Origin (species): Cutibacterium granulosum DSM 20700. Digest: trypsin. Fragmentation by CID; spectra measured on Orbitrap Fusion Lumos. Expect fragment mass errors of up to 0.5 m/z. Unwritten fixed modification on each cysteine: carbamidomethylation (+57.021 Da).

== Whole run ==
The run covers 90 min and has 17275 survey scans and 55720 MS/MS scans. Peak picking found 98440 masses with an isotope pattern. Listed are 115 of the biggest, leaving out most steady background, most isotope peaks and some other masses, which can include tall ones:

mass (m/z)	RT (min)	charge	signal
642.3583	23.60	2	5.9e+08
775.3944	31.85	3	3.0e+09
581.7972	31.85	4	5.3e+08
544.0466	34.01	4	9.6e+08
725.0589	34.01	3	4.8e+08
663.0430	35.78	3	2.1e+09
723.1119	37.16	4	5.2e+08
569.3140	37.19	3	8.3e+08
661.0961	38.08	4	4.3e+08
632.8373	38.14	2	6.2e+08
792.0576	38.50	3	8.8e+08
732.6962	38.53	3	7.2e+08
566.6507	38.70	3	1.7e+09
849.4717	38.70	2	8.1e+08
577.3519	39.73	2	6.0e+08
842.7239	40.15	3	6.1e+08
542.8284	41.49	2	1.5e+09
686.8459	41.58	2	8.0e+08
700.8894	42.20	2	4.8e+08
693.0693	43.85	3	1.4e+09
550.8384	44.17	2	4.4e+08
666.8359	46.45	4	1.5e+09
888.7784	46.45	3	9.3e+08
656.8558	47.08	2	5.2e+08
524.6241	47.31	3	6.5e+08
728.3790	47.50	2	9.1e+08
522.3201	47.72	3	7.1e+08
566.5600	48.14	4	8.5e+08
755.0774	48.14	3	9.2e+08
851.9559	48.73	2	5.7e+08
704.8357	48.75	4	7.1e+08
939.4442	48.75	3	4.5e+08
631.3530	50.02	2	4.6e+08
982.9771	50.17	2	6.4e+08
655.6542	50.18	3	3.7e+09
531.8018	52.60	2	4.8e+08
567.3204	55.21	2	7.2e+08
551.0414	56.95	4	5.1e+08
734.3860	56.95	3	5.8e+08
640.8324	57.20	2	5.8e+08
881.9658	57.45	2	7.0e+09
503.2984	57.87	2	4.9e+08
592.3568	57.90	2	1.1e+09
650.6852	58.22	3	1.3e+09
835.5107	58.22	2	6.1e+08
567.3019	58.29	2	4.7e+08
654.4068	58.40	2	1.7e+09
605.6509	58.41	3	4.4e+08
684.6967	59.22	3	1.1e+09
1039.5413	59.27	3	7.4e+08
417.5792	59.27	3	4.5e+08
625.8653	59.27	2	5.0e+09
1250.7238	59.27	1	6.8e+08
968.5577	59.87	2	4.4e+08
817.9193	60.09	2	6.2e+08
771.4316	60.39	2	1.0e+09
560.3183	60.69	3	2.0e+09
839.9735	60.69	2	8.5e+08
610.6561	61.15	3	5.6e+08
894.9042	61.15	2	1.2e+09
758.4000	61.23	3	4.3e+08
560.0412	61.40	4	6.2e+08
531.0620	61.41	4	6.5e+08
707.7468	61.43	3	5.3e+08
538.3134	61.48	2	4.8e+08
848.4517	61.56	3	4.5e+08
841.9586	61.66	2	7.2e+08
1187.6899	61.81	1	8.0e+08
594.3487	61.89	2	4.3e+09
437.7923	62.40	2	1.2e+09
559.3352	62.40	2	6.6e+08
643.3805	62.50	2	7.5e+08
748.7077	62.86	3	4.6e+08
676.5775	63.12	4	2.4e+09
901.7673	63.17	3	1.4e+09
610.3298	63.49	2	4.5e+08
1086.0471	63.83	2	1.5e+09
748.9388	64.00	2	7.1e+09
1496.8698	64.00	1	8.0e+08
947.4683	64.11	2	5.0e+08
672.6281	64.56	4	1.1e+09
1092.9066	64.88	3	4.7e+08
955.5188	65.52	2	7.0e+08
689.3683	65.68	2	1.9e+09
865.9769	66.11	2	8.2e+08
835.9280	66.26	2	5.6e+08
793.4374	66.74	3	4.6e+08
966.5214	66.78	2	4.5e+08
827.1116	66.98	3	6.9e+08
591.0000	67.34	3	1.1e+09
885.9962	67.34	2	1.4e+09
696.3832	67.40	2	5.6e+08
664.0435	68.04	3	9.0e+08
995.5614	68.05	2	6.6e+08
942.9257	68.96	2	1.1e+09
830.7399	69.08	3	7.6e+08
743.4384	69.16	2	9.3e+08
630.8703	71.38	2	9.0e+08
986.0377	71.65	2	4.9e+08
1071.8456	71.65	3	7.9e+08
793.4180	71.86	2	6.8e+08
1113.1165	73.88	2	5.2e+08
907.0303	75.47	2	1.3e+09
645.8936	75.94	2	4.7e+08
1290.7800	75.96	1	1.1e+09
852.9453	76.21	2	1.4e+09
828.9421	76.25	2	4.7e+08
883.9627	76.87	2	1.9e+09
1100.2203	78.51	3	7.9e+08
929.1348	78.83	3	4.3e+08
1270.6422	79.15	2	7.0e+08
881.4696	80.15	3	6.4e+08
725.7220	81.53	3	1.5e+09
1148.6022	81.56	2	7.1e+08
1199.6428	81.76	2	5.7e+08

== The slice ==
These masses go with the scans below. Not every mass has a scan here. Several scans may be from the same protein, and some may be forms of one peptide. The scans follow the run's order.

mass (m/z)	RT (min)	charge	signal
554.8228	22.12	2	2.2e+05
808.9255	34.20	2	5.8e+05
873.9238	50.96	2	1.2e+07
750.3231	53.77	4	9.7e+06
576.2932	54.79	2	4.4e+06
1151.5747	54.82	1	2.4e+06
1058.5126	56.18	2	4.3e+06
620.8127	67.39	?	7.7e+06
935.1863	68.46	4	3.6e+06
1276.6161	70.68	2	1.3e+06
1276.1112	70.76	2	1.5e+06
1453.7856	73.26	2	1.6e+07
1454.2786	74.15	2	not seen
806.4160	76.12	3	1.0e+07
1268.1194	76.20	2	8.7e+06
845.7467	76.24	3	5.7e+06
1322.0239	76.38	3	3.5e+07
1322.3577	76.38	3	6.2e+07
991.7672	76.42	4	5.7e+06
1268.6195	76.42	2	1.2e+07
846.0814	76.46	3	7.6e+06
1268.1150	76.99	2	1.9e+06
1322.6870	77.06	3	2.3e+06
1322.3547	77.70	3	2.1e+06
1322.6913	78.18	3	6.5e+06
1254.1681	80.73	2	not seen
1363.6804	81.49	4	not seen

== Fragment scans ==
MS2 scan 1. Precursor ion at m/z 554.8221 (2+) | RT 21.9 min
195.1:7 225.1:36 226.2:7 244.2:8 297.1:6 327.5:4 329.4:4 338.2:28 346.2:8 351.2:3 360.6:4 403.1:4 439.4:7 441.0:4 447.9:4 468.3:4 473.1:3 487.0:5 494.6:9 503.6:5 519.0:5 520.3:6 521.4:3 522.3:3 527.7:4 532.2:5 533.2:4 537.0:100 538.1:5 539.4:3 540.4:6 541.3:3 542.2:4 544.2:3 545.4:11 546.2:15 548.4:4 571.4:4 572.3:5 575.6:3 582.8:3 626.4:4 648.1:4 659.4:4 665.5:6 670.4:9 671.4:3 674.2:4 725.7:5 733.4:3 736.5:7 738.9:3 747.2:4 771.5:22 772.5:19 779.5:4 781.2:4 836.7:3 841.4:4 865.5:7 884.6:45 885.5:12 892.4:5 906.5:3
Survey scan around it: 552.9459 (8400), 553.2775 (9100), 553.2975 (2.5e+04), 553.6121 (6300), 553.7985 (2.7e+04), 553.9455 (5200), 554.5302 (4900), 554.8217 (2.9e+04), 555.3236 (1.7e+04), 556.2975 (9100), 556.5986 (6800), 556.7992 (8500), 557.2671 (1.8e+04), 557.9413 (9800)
Fragment assignments: none made
Possible identities: unknown

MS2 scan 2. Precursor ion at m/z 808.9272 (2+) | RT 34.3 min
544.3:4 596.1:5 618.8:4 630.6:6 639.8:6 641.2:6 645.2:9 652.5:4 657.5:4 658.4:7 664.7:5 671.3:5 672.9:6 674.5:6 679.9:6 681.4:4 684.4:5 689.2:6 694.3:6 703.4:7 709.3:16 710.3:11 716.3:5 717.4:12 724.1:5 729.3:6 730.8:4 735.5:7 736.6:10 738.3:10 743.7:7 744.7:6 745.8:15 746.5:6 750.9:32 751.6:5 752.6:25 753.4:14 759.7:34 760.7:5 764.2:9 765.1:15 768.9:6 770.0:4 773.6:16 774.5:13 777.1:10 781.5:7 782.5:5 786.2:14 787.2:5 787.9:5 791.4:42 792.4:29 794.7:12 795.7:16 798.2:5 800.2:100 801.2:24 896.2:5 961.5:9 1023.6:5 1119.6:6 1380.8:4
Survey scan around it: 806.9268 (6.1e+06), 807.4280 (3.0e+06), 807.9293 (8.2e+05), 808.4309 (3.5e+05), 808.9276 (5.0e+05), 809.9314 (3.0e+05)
Fragment assignments: none made
Possible identities: not identified

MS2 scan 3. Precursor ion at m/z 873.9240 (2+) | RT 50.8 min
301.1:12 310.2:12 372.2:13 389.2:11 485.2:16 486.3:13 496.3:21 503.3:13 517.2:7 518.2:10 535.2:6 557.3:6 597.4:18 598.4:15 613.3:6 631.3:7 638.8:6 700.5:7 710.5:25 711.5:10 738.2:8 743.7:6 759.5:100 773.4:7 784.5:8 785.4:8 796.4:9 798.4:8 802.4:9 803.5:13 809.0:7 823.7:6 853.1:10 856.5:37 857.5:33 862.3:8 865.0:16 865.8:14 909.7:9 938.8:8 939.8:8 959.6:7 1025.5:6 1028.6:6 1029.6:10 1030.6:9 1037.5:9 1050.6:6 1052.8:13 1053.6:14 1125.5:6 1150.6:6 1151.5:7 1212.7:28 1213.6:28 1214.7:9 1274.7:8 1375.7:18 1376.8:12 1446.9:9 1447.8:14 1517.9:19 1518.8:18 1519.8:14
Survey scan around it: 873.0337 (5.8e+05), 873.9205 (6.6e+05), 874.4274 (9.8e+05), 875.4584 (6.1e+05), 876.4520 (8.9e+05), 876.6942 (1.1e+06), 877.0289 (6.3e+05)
Fragment assignments:
310.2	y2
496.3	y4
597.4	y5
710.5	y6
1212.7	y10
1375.7	y11
1517.9	y13
759.5	y13++
301.1	b3
372.2	b4
535.2	b5
1037.5	b9
1150.6	b10
517.2	b5-H2O
518.2	b5-NH3
865.0	precursor-H2O++
711.5	y6 iso1
1376.8	y11 iso1
1518.8	y13 iso1
Possible identities:
1. TQAAYCDNIITSVYK	99%
Protein: Basic membrane lipoprotein (H641_08687, U1GEI5)

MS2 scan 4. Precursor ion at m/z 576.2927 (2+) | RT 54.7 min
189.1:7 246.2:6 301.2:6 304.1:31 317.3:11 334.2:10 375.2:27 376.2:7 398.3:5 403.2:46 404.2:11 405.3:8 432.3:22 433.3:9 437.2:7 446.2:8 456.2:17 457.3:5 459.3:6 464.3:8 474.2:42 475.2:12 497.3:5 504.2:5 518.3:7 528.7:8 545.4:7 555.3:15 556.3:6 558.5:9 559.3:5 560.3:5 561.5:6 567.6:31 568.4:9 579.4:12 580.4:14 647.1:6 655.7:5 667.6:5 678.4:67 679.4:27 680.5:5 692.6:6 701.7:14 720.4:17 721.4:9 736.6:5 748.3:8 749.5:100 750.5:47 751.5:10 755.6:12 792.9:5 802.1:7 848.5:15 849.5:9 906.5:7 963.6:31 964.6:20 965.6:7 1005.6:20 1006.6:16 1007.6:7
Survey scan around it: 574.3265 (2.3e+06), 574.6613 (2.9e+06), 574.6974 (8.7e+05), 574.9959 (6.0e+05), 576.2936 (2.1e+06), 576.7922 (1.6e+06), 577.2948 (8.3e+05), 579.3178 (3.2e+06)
Fragment assignments:
246.2	y2
317.3	y3
432.3	y4
579.4	y5
678.4	y6
749.5	y7
848.5	y8
963.6	y9
189.1	b2
304.1	b3
403.2	b4
474.2	b5
720.4	b7
906.5	b9
1005.6	b10
456.2	b5-H2O
555.3	b6-H2O
446.2	a5
545.4	a6
375.2	a4 or y7++
567.6	precursor-H2O++
404.2	b4 iso1
475.2	b5 iso1
556.3	b6-H2O iso1
679.4	y6 iso1
721.4	b7 iso1
750.5	y7 iso1
849.5	y8 iso1
964.6	y9 iso1
Possible identities:
1. GMDVAVFDAVK	99%
Protein: Basic membrane lipoprotein (H641_08687, U1GEI5)

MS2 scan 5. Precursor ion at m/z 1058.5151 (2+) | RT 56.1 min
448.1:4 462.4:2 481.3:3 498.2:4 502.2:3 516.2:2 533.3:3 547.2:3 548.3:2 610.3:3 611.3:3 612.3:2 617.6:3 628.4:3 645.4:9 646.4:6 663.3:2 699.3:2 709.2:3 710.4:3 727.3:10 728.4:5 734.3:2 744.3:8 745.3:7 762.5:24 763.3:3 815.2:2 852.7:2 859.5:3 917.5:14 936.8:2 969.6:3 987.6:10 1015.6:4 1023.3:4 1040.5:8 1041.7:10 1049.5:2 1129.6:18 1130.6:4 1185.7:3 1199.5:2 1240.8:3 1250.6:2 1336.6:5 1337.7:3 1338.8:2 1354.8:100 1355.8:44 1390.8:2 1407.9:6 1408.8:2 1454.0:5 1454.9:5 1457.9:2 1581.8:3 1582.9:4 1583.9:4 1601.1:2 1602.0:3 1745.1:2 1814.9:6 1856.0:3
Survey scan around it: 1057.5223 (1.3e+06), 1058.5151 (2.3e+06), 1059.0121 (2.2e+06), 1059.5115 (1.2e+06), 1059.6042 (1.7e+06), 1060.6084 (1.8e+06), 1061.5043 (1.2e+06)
Fragment assignments:
917.5	y9
1129.6	y11
1354.8	y13
1454.0	y14
727.3	y14++
516.2	b5
663.3	b6
762.5	b7
859.5	b8
987.6	b9
1199.5	b11
1856.0	b17
1240.8	y12-NH3
1582.9	y15-H2O
498.2	b5-H2O
645.4	b6-H2O
969.6	b9-H2O
763.3	b7 iso1
1130.6	y11 iso1
1355.8	y13 iso1
1454.9	y14 iso1
Possible identities:
1. SQDGQFVPQPDPFQNVAGGK	90%
Protein: Basic membrane lipoprotein (H641_08687, U1GEI5)

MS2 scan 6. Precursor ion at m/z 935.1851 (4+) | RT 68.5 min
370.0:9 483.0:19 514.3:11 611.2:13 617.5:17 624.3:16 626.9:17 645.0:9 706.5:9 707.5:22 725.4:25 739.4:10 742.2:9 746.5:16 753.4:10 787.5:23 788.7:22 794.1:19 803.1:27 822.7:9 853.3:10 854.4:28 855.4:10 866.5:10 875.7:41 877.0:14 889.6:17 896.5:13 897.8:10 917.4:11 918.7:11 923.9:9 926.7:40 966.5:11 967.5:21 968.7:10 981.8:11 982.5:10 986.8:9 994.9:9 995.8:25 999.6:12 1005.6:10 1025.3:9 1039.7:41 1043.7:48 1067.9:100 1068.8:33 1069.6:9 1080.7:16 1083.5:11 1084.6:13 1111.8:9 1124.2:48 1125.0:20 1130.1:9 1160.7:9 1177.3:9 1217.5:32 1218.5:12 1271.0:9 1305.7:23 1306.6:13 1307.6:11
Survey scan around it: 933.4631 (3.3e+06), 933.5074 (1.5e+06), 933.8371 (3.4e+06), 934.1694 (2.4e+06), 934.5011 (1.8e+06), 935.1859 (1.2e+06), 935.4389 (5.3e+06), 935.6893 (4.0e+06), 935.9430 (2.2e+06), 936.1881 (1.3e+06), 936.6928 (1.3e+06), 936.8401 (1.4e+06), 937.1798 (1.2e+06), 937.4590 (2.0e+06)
Fragment assignments: none made
Possible identities: unknown

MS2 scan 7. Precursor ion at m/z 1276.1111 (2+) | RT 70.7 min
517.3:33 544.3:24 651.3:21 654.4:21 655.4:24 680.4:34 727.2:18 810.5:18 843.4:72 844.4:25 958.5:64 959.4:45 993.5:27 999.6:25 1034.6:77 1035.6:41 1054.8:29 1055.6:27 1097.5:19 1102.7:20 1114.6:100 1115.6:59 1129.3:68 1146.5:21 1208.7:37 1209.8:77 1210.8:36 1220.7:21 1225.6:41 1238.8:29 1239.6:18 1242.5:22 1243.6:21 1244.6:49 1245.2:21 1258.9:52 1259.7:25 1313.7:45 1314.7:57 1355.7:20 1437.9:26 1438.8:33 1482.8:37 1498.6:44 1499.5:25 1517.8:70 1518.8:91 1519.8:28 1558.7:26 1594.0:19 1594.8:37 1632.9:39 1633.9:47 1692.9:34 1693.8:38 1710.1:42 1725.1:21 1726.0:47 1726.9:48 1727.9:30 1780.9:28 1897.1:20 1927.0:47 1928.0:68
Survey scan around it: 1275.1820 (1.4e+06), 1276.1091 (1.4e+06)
Fragment assignments:
517.3	y4
680.4	y5
843.4	y6
958.5	y7
1114.6	y9
1242.5	y10
1313.7	y11
1517.8	y13
1632.9	y14
1927.0	y16
1034.6	b9
1238.8	b11
1437.9	b13
1594.0	b15
1097.5	y9-NH3
1220.7	b11-H2O
844.4	y6 iso1
959.4	y7 iso1
1035.6	b9 iso1
1115.6	y9 iso1
1239.6	b11 iso1
1243.6	y10 iso1
1633.9	y14 iso1
1928.0	y16 iso1
Possible identities:
1. IPTVTIFM[+15.9949]DGFAQGVDYYNQQK	90%
Protein: Basic membrane lipoprotein (H641_08687, U1GEI5)

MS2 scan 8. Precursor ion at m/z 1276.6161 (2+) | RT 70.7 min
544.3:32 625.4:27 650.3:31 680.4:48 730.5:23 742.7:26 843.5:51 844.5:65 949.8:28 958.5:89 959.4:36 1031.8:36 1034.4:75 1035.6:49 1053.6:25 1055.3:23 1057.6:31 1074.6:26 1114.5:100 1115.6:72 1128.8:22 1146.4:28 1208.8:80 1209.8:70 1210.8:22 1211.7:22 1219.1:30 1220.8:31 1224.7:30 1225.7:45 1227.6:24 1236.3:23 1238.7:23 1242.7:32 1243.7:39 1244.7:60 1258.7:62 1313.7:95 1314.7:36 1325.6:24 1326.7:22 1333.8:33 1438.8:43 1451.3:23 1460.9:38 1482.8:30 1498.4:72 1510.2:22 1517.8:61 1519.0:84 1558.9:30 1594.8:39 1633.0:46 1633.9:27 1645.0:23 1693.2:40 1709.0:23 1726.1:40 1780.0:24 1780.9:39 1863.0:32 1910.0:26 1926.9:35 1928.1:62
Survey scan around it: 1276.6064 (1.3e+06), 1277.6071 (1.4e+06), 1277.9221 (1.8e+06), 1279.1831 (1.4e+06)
Fragment assignments:
680.4	y5
843.5	y6
958.5	y7
1057.6	y8
1114.5	y9
1242.7	y10
1313.7	y11
1460.9	y12
1517.8	y13
1633.0	y14
1780.0	y15
1926.9	y16
625.4	b6
1034.4	b9
1238.7	b11
1709.0	b16
1224.7	y10-H2O
1910.0	y16-NH3
1074.6	b10-NH3
959.4	y7 iso1
1035.6	b9 iso1
1115.6	y9 iso1
1314.7	y11 iso1
1633.9	y14 iso1
Possible identities:
1. IPTVTIFM[+15.9949]DGFAQGVDYYNQQK via the M+1 peak	98%
Protein: Basic membrane lipoprotein (H641_08687, U1GEI5)

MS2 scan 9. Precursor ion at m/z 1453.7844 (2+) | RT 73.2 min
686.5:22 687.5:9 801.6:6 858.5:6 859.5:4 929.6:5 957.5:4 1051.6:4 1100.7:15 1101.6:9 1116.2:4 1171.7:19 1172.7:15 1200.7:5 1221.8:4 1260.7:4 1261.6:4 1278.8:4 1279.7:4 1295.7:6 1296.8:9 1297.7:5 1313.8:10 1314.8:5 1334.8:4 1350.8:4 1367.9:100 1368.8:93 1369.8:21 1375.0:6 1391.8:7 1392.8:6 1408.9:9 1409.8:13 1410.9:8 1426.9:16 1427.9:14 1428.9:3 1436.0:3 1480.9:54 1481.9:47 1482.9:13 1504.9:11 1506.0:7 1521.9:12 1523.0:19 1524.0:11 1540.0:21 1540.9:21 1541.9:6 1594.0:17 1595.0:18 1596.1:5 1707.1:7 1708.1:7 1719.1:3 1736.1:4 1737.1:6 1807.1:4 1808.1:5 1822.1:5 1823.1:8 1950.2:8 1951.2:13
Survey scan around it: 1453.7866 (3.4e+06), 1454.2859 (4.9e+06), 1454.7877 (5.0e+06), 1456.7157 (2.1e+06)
Fragment assignments:
686.5	y7
858.5	y9
1100.7	y12
1171.7	y13
1367.9	y15
1480.9	y16
1594.0	y17
1707.1	y18
1822.1	y19
1950.2	y21
957.5	b9
1200.7	b12
1313.8	b13
1426.9	b14
1540.0	b15
1736.1	b17
1807.1	b18
1295.7	b13-H2O
1296.8	b13-NH3
1408.9	b14-H2O
1409.8	b14-NH3
1521.9	b15-H2O
1523.0	b15-NH3
1719.1	b17-NH3
1101.6	y12 iso1
1297.7	b13-NH3 iso1
1314.8	b13 iso1
1368.8	y15 iso1
1410.9	b14-NH3 iso1
1427.9	b14 iso1
1481.9	y16 iso1
1524.0	b15-NH3 iso1
1540.9	b15 iso1
1595.0	y17 iso1
1737.1	b17 iso1
1808.1	b18 iso1
Possible identities:
1. STAQTLLNQGADIILPVAGNAGN[+0.9840]GALQAVK	70%
2. STAQTLLNQGADIILPVAGNAGNGALQ[+0.9840]AVK	10%
3. something unlisted	20%
The peaks do not settle the modification site.
Protein: Basic membrane lipoprotein (H641_08687, U1GEI5), if the peptide is right

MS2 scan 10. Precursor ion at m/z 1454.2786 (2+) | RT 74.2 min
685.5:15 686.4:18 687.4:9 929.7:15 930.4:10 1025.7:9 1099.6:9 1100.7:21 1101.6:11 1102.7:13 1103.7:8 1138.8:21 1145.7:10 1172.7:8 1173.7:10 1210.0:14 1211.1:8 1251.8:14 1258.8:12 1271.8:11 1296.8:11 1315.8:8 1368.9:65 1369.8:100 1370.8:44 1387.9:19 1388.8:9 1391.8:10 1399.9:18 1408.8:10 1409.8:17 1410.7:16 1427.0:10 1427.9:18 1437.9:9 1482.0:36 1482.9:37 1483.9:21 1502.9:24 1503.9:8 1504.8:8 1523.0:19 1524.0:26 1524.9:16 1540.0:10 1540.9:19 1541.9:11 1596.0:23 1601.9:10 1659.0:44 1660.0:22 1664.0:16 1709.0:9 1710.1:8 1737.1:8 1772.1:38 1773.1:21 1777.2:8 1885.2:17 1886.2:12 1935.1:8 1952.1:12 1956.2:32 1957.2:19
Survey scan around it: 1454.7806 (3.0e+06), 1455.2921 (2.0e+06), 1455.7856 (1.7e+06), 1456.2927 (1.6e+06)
Fragment assignments:
686.4	y7
929.7	y10
1172.7	y13
1271.8	y14
1368.9	y15
1482.0	y16
1427.0	b14
1540.0	b15
1315.8	y27-H2O++
1296.8	b13-NH3
1408.8	b14-H2O
1409.8	b14-NH3
1523.0	b15-NH3
1410.7	b14-NH3 iso1
1482.9	y16 iso1
Possible identities:
1. STAQTLLNQGADIILPVAGN[+0.9840]AGN[+0.9840]GALQAVK	30%
2. something unlisted	70%
Protein: Basic membrane lipoprotein (H641_08687, U1GEI5), if the peptide is right

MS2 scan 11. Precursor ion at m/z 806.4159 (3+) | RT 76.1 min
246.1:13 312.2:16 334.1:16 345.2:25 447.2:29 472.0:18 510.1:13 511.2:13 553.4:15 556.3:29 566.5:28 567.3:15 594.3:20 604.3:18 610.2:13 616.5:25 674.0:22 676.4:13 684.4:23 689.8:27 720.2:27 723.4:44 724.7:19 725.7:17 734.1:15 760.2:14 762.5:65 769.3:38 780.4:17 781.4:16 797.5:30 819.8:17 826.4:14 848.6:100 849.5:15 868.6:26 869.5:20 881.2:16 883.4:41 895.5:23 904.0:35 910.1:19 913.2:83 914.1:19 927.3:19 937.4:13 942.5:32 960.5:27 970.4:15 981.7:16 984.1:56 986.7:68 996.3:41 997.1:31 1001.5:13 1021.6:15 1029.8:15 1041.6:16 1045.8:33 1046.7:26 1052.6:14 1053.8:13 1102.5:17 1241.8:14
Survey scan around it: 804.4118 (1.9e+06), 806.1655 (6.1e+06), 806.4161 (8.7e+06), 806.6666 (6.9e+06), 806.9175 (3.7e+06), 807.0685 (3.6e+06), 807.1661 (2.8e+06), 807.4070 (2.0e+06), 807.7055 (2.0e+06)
Fragment assignments: none made
Possible identities: no confident match

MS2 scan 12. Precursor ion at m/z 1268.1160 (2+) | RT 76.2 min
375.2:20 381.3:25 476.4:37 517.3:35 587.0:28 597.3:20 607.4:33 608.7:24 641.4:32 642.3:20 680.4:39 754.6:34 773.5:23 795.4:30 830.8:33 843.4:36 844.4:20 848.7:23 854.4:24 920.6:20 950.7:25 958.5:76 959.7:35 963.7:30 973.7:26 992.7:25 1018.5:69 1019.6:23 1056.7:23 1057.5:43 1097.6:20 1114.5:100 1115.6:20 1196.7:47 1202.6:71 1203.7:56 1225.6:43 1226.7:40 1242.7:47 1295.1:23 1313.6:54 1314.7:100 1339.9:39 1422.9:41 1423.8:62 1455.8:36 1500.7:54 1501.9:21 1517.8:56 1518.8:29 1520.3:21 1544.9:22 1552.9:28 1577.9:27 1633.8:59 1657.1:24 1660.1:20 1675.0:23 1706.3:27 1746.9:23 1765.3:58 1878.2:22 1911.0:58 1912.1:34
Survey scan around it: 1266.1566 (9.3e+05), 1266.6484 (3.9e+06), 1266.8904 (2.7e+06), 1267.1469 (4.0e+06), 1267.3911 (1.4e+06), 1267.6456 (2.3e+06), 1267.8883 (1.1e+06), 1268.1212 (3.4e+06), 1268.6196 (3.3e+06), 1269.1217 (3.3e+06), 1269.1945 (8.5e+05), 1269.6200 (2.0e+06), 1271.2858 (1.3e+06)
Compared with scan 7, this peptide measures about 15.99 Da lighter. The peaks in common include that scan's y4, y5, y6, y7, y9, y10, y11 and y13. Shifted by that mass: that scan's b9 to 1018.5, b15 to 1577.9, y16 to 1911.0.
Fragment assignments:
517.3	y4
680.4	y5
843.4	y6
958.5	y7
1057.5	y8
1114.5	y9
1242.7	y10
1313.6	y11
1517.8	y13
1911.0	y16
1018.5	b9
1577.9	b15
1097.6	y9-NH3
1746.9	y15-NH3
607.4	b6-H2O
754.6	b7-H2O
1675.0	b16-H2O
597.3	a6
844.4	y6 iso1
959.7	y7 iso1
1019.6	b9 iso1
1115.6	y9 iso1
1518.8	y13 iso1
1912.1	y16 iso1
Possible identities:
1. IPTVTIFMDGFAQGVDYYNQQK	90%
Protein: Basic membrane lipoprotein (H641_08687, U1GEI5)

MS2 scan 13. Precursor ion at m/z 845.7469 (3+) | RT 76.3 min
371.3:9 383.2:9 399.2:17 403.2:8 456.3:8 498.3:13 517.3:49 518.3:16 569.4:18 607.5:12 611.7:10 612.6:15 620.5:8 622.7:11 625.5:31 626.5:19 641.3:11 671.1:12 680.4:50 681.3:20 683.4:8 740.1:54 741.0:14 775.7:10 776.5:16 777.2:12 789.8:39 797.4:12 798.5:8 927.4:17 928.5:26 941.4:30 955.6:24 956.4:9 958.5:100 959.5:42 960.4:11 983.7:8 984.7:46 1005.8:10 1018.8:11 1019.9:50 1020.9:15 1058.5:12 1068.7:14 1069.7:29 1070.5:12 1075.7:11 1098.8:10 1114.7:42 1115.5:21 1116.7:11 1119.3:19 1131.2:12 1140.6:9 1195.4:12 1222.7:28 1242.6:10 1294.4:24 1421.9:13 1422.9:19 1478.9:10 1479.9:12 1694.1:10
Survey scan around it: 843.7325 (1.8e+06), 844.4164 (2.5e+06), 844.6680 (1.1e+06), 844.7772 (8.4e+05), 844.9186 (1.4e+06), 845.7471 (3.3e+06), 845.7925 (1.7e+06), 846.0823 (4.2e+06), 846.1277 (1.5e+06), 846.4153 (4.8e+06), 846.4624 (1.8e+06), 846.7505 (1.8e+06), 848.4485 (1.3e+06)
Same neutral mass as scan 12, at another charge and at about the same time. Shared peaks include that scan's y4, y5, y7, y9 and y10.
Fragment assignments:
403.2	y3
517.3	y4
680.4	y5
958.5	y7
1114.7	y9
1242.6	y10
625.5	b6
1075.7	b10
1222.7	b11
1421.9	b13
1478.9	b14
740.1	b14++
789.8	b15++
928.5	b17++
1131.2	b20++
1195.4	b21++
941.4	y7-NH3
607.5	b6-H2O
518.3	y4 iso1
681.3	y5 iso1
959.5	y7 iso1
1115.5	y9 iso1
Possible identities:
1. IPTVTIFMDGFAQGVDYYNQQK	99%
Protein: Basic membrane lipoprotein (H641_08687, U1GEI5)

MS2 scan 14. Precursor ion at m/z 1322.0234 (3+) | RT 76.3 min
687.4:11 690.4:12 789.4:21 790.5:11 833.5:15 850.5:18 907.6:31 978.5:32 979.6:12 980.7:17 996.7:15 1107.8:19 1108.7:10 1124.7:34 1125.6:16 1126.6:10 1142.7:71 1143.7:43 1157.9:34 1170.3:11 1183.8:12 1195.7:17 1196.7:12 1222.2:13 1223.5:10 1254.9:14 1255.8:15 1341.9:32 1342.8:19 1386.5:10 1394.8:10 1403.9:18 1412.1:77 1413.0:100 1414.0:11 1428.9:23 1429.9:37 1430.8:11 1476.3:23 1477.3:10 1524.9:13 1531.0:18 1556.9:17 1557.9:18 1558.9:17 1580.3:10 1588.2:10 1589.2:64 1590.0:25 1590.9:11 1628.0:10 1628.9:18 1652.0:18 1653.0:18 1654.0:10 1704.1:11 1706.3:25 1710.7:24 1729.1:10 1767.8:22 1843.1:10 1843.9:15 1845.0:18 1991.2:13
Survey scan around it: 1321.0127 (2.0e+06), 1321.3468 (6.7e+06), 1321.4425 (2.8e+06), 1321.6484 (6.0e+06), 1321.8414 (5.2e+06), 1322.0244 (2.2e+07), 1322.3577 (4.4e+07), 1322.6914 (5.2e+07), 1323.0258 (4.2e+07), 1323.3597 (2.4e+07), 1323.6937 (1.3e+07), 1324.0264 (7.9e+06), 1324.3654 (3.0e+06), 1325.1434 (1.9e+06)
Fragment assignments:
687.4	y7
850.5	y8
907.6	y9
978.5	y10
1107.8	y11
1254.9	y12
1341.9	y13
1428.9	y14
1556.9	y15
1628.0	y16
1729.1	y17
1843.1	y18
1412.1	y27++
1767.8	y34++
789.4	b7
1142.7	b11
1652.0	b16
1557.9	b30++
833.5	y8-NH3
996.7	b9-H2O
1124.7	b11-H2O
1195.7	b23-H2O++
790.5	b7 iso1
979.6	y10 iso1
1143.7	b11 iso1
1342.8	y13 iso1
1653.0	b16 iso1
Possible identities:
1. FAIVDDQPQGAPGNLKPLIFNTAQSSFEAGYLAAALTK	90%
Protein: Basic membrane lipoprotein (H641_08687, U1GEI5)

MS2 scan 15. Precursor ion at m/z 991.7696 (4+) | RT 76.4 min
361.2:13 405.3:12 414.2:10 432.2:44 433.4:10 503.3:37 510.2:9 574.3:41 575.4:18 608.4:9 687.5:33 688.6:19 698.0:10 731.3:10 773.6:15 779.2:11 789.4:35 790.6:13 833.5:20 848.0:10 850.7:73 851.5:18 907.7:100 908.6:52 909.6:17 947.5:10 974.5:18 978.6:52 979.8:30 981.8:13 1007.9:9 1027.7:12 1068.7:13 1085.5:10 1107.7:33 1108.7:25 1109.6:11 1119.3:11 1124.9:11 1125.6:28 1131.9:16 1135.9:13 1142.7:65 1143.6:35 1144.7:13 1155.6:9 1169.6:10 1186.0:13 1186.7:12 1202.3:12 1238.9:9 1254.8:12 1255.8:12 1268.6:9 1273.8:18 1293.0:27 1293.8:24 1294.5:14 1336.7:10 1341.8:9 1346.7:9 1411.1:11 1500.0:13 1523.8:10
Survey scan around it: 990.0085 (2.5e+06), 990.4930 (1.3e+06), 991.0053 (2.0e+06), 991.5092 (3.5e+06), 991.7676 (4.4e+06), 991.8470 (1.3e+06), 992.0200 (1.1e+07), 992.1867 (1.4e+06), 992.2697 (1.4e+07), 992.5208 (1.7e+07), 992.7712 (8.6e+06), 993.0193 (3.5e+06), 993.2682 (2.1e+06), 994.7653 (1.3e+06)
Same neutral mass as scan 14, in a different charge state and at about the same time. The peaks in common include that scan's b11, y7, y8, y9, y10, y11, y12 and y13.
Fragment assignments:
361.2	y3
432.2	y4
503.3	y5
574.3	y6
687.5	y7
850.7	y8
907.7	y9
978.6	y10
1107.7	y11
1254.8	y12
1341.8	y13
779.2	y15++
789.4	b7
1142.7	b11
1523.8	b15
833.5	y8-NH3
1125.6	b11-NH3
1346.7	b26-H2O++
433.4	y4 iso1
575.4	y6 iso1
688.6	y7 iso1
790.6	b7 iso1
851.5	y8 iso1
908.6	y9 iso1
979.8	y10 iso1
1143.6	b11 iso1
Possible identities:
1. FAIVDDQPQGAPGNLKPLIFNTAQSSFEAGYLAAALTK	99%
Protein: Basic membrane lipoprotein (H641_08687, U1GEI5)

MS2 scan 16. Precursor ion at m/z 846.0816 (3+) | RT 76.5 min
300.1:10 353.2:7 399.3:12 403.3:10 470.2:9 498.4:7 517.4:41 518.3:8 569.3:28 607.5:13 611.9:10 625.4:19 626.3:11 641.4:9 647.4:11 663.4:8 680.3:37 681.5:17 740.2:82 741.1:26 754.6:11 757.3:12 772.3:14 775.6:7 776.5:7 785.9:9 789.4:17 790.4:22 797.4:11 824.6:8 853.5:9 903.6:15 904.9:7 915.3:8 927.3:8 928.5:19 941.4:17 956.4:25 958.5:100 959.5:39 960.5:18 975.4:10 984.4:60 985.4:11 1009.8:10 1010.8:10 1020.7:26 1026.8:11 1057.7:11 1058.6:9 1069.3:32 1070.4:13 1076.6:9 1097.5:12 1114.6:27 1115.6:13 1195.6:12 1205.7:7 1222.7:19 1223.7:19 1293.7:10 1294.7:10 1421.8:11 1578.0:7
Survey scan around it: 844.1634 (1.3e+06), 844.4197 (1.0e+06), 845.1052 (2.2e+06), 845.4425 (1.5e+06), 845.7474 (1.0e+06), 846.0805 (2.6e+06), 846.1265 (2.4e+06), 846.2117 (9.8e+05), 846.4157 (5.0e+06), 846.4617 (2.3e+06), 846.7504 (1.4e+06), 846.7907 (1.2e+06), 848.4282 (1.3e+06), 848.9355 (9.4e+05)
Fragment assignments:
403.3	y3
517.4	y4
680.3	y5
958.5	y7
1114.6	y9
956.4	y16++
625.4	b6
903.6	b8
1222.7	b11
611.9	b11++
1293.7	b12
647.4	b12++
1421.8	b13
740.2	b14++
1578.0	b15
789.4	b15++
928.5	b17++
663.4	y5-NH3
1097.5	y9-NH3
607.5	b6-H2O
754.6	b7-H2O
1057.7	y8 or b10-H2O
518.3	y4 iso1
681.5	y5 iso1
959.5	y7 iso1
1115.6	y9 iso1
1294.7	b12 iso1
Possible identities:
1. IPTVTIFMDGFAQGVDYYNQQK via the M+1 peak	85%
2. IPTVTIFMDGFAQGVDYYN[+0.9840]QQK	10%
Either deamidation, or the instrument picked a heavier isotope.
Protein: Basic membrane lipoprotein (H641_08687, U1GEI5)

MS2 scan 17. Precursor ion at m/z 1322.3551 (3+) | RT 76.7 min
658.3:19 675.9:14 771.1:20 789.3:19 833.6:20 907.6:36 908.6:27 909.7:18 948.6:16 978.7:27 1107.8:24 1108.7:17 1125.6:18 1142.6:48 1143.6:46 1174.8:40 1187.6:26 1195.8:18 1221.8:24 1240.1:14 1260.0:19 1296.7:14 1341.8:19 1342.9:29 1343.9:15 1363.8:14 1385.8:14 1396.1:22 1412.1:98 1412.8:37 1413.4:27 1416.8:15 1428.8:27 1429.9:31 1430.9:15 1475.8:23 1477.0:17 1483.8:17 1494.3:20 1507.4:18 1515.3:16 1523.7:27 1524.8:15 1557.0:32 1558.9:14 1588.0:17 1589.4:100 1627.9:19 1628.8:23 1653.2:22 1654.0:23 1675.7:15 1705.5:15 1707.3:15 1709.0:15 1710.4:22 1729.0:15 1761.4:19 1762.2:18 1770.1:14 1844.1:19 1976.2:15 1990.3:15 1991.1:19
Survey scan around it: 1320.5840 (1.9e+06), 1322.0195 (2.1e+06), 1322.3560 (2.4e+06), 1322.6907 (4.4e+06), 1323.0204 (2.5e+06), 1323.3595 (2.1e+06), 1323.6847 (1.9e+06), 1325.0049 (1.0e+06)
Against scan 15, the neutral mass is about 0.99 Da heavier. Shared peaks include that scan's b7, b11, b15, y9, y10, y11 and y13.
Fragment assignments:
907.6	y9
978.7	y10
1107.8	y11
1341.8	y13
1428.8	y14
1557.0	y15
1627.9	y16
1729.0	y17
1844.1	y18
1363.8	y26++
1412.1	y27++
1653.2	y32++
1710.4	y33++
789.3	b7
1142.6	b11
1296.7	b13
1523.7	b15
1429.9	b27++
1494.3	b28++
833.6	y8-NH3
1125.6	b11-NH3
1221.8	y23++ or b12-H2O
908.6	y9 iso1
1108.7	y11 iso1
1524.8	b15 iso1
1628.8	y16 iso1
Possible identities:
1. FAIVDDQPQGAPGNLKPLIFN[+0.9840]TAQSSFEAGYLAAALTK	70%
2. FAIVDDQPQGAPGNLKPLIFNTAQ[+0.9840]SSFEAGYLAAALTK	15%
The peaks do not settle the modification site.
Protein: Basic membrane lipoprotein (H641_08687, U1GEI5)

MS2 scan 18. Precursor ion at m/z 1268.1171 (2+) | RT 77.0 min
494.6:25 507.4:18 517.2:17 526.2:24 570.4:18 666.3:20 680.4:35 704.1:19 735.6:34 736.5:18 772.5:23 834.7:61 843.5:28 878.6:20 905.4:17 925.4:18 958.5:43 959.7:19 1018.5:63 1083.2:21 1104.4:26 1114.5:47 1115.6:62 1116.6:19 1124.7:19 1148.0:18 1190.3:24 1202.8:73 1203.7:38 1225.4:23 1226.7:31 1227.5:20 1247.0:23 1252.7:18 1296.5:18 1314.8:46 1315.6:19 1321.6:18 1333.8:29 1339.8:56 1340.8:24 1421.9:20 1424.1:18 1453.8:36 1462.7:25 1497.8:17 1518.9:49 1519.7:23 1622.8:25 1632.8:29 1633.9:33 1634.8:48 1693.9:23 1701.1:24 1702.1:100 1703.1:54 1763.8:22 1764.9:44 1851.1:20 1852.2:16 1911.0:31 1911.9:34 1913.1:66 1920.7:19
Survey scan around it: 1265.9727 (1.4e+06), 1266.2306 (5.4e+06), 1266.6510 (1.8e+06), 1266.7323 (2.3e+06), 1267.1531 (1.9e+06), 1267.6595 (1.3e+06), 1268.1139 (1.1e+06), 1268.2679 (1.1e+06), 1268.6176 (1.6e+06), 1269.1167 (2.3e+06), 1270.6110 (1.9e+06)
Same neutral mass as scan 13, at another charge. The peaks in common include that scan's b13, y4, y5, y7 and y9.
Fragment assignments:
517.2	y4
680.4	y5
843.5	y6
958.5	y7
1114.5	y9
1632.8	y14
1763.8	y15
1911.0	y16
772.5	b7
1018.5	b9
1421.9	b13
959.7	y7 iso1
1633.9	y14 iso1
1911.9	y16 iso1
Possible identities:
1. IPTVTIFMDGFAQGVDYYNQQK	90%
Protein: Basic membrane lipoprotein (H641_08687, U1GEI5)

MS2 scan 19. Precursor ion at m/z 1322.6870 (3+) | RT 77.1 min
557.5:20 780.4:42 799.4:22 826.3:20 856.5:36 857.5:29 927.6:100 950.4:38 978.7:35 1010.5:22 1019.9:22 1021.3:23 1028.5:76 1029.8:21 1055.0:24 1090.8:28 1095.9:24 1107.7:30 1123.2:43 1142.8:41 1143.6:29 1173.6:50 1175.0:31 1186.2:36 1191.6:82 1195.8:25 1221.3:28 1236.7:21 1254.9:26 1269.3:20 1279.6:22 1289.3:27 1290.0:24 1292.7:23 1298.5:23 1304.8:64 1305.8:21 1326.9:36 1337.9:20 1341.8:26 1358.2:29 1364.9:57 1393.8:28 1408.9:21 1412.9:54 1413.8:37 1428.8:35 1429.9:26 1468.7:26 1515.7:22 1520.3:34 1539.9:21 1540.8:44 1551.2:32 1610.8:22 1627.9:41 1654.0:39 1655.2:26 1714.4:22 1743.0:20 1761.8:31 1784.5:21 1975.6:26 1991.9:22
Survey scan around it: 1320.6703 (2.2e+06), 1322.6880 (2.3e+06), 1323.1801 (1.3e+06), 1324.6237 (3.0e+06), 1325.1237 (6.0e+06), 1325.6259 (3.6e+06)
Fragment assignments:
978.7	y10
1107.7	y11
1254.9	y12
1341.8	y13
1428.8	y14
1627.9	y16
1540.8	y30++
1142.8	b11
557.5	y6-NH3
1236.7	y12-H2O
1539.9	y15-NH3
1393.8	b14-NH3
1269.3	b24++ or y24-H2O++
Possible identities:
1. FAIVDDQPQGAPGNLKPLIFN[+0.9840]TAQSSFEAGYLAAALTK via the M+1 peak	30%
2. FAIVDDQPQGAPGNLKPLIFN[+0.9840]TAQ[+0.9840]SSFEAGYLAAALTK	20%
3. FAIVDDQPQGAPGN[+0.9840]LKPLIFN[+0.9840]TAQSSFEAGYLAAALTK	10%
4. FAIVDDQPQGAPGNLKPLIFNTAQ[+0.9840]SSFEAGYLAAALTK via the M+1 peak	10%
5. something unlisted	30%
Protein: Basic membrane lipoprotein (H641_08687, U1GEI5), if the peptide is right

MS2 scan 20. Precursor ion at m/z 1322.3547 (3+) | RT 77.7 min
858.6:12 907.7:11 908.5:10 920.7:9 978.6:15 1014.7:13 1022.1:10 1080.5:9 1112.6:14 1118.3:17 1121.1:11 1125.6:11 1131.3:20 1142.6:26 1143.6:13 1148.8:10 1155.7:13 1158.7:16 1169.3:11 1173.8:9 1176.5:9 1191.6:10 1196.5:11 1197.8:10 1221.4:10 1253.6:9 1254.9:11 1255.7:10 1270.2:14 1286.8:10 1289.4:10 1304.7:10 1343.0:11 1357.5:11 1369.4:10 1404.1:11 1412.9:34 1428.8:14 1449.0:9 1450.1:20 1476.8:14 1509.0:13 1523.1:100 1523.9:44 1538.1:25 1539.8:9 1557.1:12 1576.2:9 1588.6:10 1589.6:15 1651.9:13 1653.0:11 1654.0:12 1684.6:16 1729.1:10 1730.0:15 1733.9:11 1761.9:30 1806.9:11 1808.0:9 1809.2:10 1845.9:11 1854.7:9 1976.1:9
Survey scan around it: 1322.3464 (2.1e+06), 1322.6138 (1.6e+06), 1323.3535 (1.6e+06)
Fragment assignments:
907.7	y9
978.6	y10
1254.9	y12
1428.8	y14
1557.1	y15
1729.1	y17
1221.4	y23++
1588.6	y31++
1014.7	b9
1142.6	b11
1651.9	b16
1169.3	b22++
1125.6	b11-NH3
1539.8	y30++ or y15-NH3
1143.6	b11 iso1
1653.0	b16 iso1
Possible identities:
1. FAIVDDQPQGAPGNLKPLIFNTAQSSFEAGYLAAALTK via the M+1 peak	65%
2. FAIVDDQPQGAPGNLKPLIFN[+0.9840]TAQSSFEAGYLAAALTK	10%
3. something unlisted	25%
Either deamidation, or the instrument picked a heavier isotope.
Protein: Basic membrane lipoprotein (H641_08687, U1GEI5), if the peptide is right

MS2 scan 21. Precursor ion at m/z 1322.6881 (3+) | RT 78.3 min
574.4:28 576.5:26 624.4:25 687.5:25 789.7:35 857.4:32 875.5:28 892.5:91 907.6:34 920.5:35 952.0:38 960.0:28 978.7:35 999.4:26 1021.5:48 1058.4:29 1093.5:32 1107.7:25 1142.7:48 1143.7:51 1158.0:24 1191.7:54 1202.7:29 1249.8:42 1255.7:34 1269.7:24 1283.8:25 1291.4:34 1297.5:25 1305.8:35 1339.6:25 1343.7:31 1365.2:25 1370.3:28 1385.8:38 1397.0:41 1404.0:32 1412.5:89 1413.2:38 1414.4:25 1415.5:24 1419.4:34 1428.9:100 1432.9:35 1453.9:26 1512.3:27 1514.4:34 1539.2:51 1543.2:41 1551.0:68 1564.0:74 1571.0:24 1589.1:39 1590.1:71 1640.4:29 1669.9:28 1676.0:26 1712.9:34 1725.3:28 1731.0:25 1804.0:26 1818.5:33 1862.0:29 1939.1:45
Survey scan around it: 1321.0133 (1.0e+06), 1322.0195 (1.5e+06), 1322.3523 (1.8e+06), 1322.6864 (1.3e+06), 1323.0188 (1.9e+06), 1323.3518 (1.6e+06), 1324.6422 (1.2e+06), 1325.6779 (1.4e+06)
Fragment assignments:
574.4	y6
687.5	y7
907.6	y9
978.7	y10
1107.7	y11
1428.9	y14
1158.0	y22++
1412.5	y27++
1589.1	y31++
1249.8	y36+++
1142.7	b11
1862.0	b18
1731.0	b17-H2O
Possible identities:
1. FAIVDDQPQGAPGNLKPLIFNTAQ[+0.9840]SSFEAGYLAAALTK via the M+1 peak	35%
2. FAIVDDQPQGAPGNLKPLIFN[+0.9840]TAQ[+0.9840]SSFEAGYLAAALTK	15%
3. FAIVDDQPQGAPGN[+0.9840]LKPLIFN[+0.9840]TAQSSFEAGYLAAALTK	10%
4. FAIVDDQPQ[+0.9840]GAPGNLKPLIFN[+0.9840]TAQSSFEAGYLAAALTK	5%
5. something unlisted	35%
Protein: Basic membrane lipoprotein (H641_08687, U1GEI5), if the peptide is right

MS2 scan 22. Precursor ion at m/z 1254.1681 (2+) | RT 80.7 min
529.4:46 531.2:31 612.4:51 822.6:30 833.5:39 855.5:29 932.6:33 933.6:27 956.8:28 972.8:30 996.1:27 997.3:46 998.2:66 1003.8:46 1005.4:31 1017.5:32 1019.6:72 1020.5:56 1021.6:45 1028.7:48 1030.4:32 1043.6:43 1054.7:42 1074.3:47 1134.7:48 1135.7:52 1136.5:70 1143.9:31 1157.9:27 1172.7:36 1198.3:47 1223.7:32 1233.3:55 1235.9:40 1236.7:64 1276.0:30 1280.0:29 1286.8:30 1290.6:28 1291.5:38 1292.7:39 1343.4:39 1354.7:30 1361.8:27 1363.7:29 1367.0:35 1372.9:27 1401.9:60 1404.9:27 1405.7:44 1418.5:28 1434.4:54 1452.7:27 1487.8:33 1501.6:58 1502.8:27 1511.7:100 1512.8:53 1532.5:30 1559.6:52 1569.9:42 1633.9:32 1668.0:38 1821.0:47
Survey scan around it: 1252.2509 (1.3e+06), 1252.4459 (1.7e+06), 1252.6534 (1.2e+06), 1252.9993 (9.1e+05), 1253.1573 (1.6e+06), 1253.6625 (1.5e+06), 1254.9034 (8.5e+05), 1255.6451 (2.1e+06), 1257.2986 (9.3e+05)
Fragment assignments: none made
Possible identities: unknown

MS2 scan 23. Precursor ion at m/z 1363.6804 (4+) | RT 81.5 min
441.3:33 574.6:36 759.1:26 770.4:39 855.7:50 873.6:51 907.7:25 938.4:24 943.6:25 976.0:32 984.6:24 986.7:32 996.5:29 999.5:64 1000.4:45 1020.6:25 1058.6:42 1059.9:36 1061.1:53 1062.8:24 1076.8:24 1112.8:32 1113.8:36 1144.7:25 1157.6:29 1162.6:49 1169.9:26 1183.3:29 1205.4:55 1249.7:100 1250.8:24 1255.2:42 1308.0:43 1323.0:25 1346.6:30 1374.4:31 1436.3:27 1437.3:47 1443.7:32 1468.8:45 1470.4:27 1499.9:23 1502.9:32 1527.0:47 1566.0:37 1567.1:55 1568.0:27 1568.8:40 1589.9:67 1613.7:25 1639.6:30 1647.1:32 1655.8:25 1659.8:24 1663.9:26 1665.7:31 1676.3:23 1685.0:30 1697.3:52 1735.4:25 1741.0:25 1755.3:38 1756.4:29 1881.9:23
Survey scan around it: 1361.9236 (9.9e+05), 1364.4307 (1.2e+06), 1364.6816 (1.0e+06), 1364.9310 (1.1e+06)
Fragment assignments: none made
Possible identities: not identified

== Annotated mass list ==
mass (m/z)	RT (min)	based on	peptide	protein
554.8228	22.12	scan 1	not assigned	-
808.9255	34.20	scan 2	not assigned	-
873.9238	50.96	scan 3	TQAAYCDNIITSVYK	Basic membrane lipoprotein (U1GEI5)
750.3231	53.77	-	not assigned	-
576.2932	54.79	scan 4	GMDVAVFDAVK	Basic membrane lipoprotein (U1GEI5)
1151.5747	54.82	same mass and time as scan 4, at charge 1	GMDVAVFDAVK	Basic membrane lipoprotein (U1GEI5)
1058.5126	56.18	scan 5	SQDGQFVPQPDPFQNVAGGK	Basic membrane lipoprotein (U1GEI5)
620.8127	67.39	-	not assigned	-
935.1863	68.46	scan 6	not assigned	-
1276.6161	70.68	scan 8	IPTVTIFM[+15.9949]DGFAQGVDYYNQQK via the M+1 peak	Basic membrane lipoprotein (U1GEI5)
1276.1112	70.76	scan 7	IPTVTIFM[+15.9949]DGFAQGVDYYNQQK	Basic membrane lipoprotein (U1GEI5)
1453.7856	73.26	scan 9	STAQTLLNQGADIILPVAGNAGN[+0.9840]GALQAVK (uncertain)	Basic membrane lipoprotein (U1GEI5), if the peptide is right
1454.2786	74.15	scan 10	STAQTLLNQGADIILPVAGN[+0.9840]AGN[+0.9840]GALQAVK (only a guess)	Basic membrane lipoprotein (U1GEI5), if the peptide is right
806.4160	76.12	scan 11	not assigned	-
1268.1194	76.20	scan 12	IPTVTIFMDGFAQGVDYYNQQK	Basic membrane lipoprotein (U1GEI5)
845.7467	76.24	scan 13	IPTVTIFMDGFAQGVDYYNQQK	Basic membrane lipoprotein (U1GEI5)
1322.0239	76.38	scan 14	FAIVDDQPQGAPGNLKPLIFNTAQSSFEAGYLAAALTK	Basic membrane lipoprotein (U1GEI5)
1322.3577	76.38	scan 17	FAIVDDQPQGAPGNLKPLIFN[+0.9840]TAQSSFEAGYLAAALTK (site uncertain)	Basic membrane lipoprotein (U1GEI5)
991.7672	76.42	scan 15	FAIVDDQPQGAPGNLKPLIFNTAQSSFEAGYLAAALTK	Basic membrane lipoprotein (U1GEI5)
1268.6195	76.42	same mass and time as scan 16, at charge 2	IPTVTIFMDGFAQGVDYYNQQK via the M+1 peak	Basic membrane lipoprotein (U1GEI5)
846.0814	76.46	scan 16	IPTVTIFMDGFAQGVDYYNQQK via the M+1 peak	Basic membrane lipoprotein (U1GEI5)
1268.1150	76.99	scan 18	IPTVTIFMDGFAQGVDYYNQQK	Basic membrane lipoprotein (U1GEI5)
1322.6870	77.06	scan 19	FAIVDDQPQGAPGNLKPLIFN[+0.9840]TAQSSFEAGYLAAALTK via the M+1 peak (only a guess)	Basic membrane lipoprotein (U1GEI5), if the peptide is right
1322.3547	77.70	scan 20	FAIVDDQPQGAPGNLKPLIFNTAQSSFEAGYLAAALTK via the M+1 peak (uncertain)	Basic membrane lipoprotein (U1GEI5), if the peptide is right
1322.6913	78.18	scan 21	FAIVDDQPQGAPGNLKPLIFNTAQ[+0.9840]SSFEAGYLAAALTK via the M+1 peak (only a guess)	Basic membrane lipoprotein (U1GEI5), if the peptide is right
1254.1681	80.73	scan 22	not assigned	-
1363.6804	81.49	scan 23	not assigned	-

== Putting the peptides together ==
- Scans 3, 4, 5, 7, 8, 12, 13, 14, 15, 16, 17 and 18: 5 peptides of Basic membrane lipoprotein (H641_08687, U1GEI5). These scans cover residues 135-172, 184-205, 218-237 and 285-310 of its 373 residues. Scans 9, 10, 19, 20 and 21 may belong here too.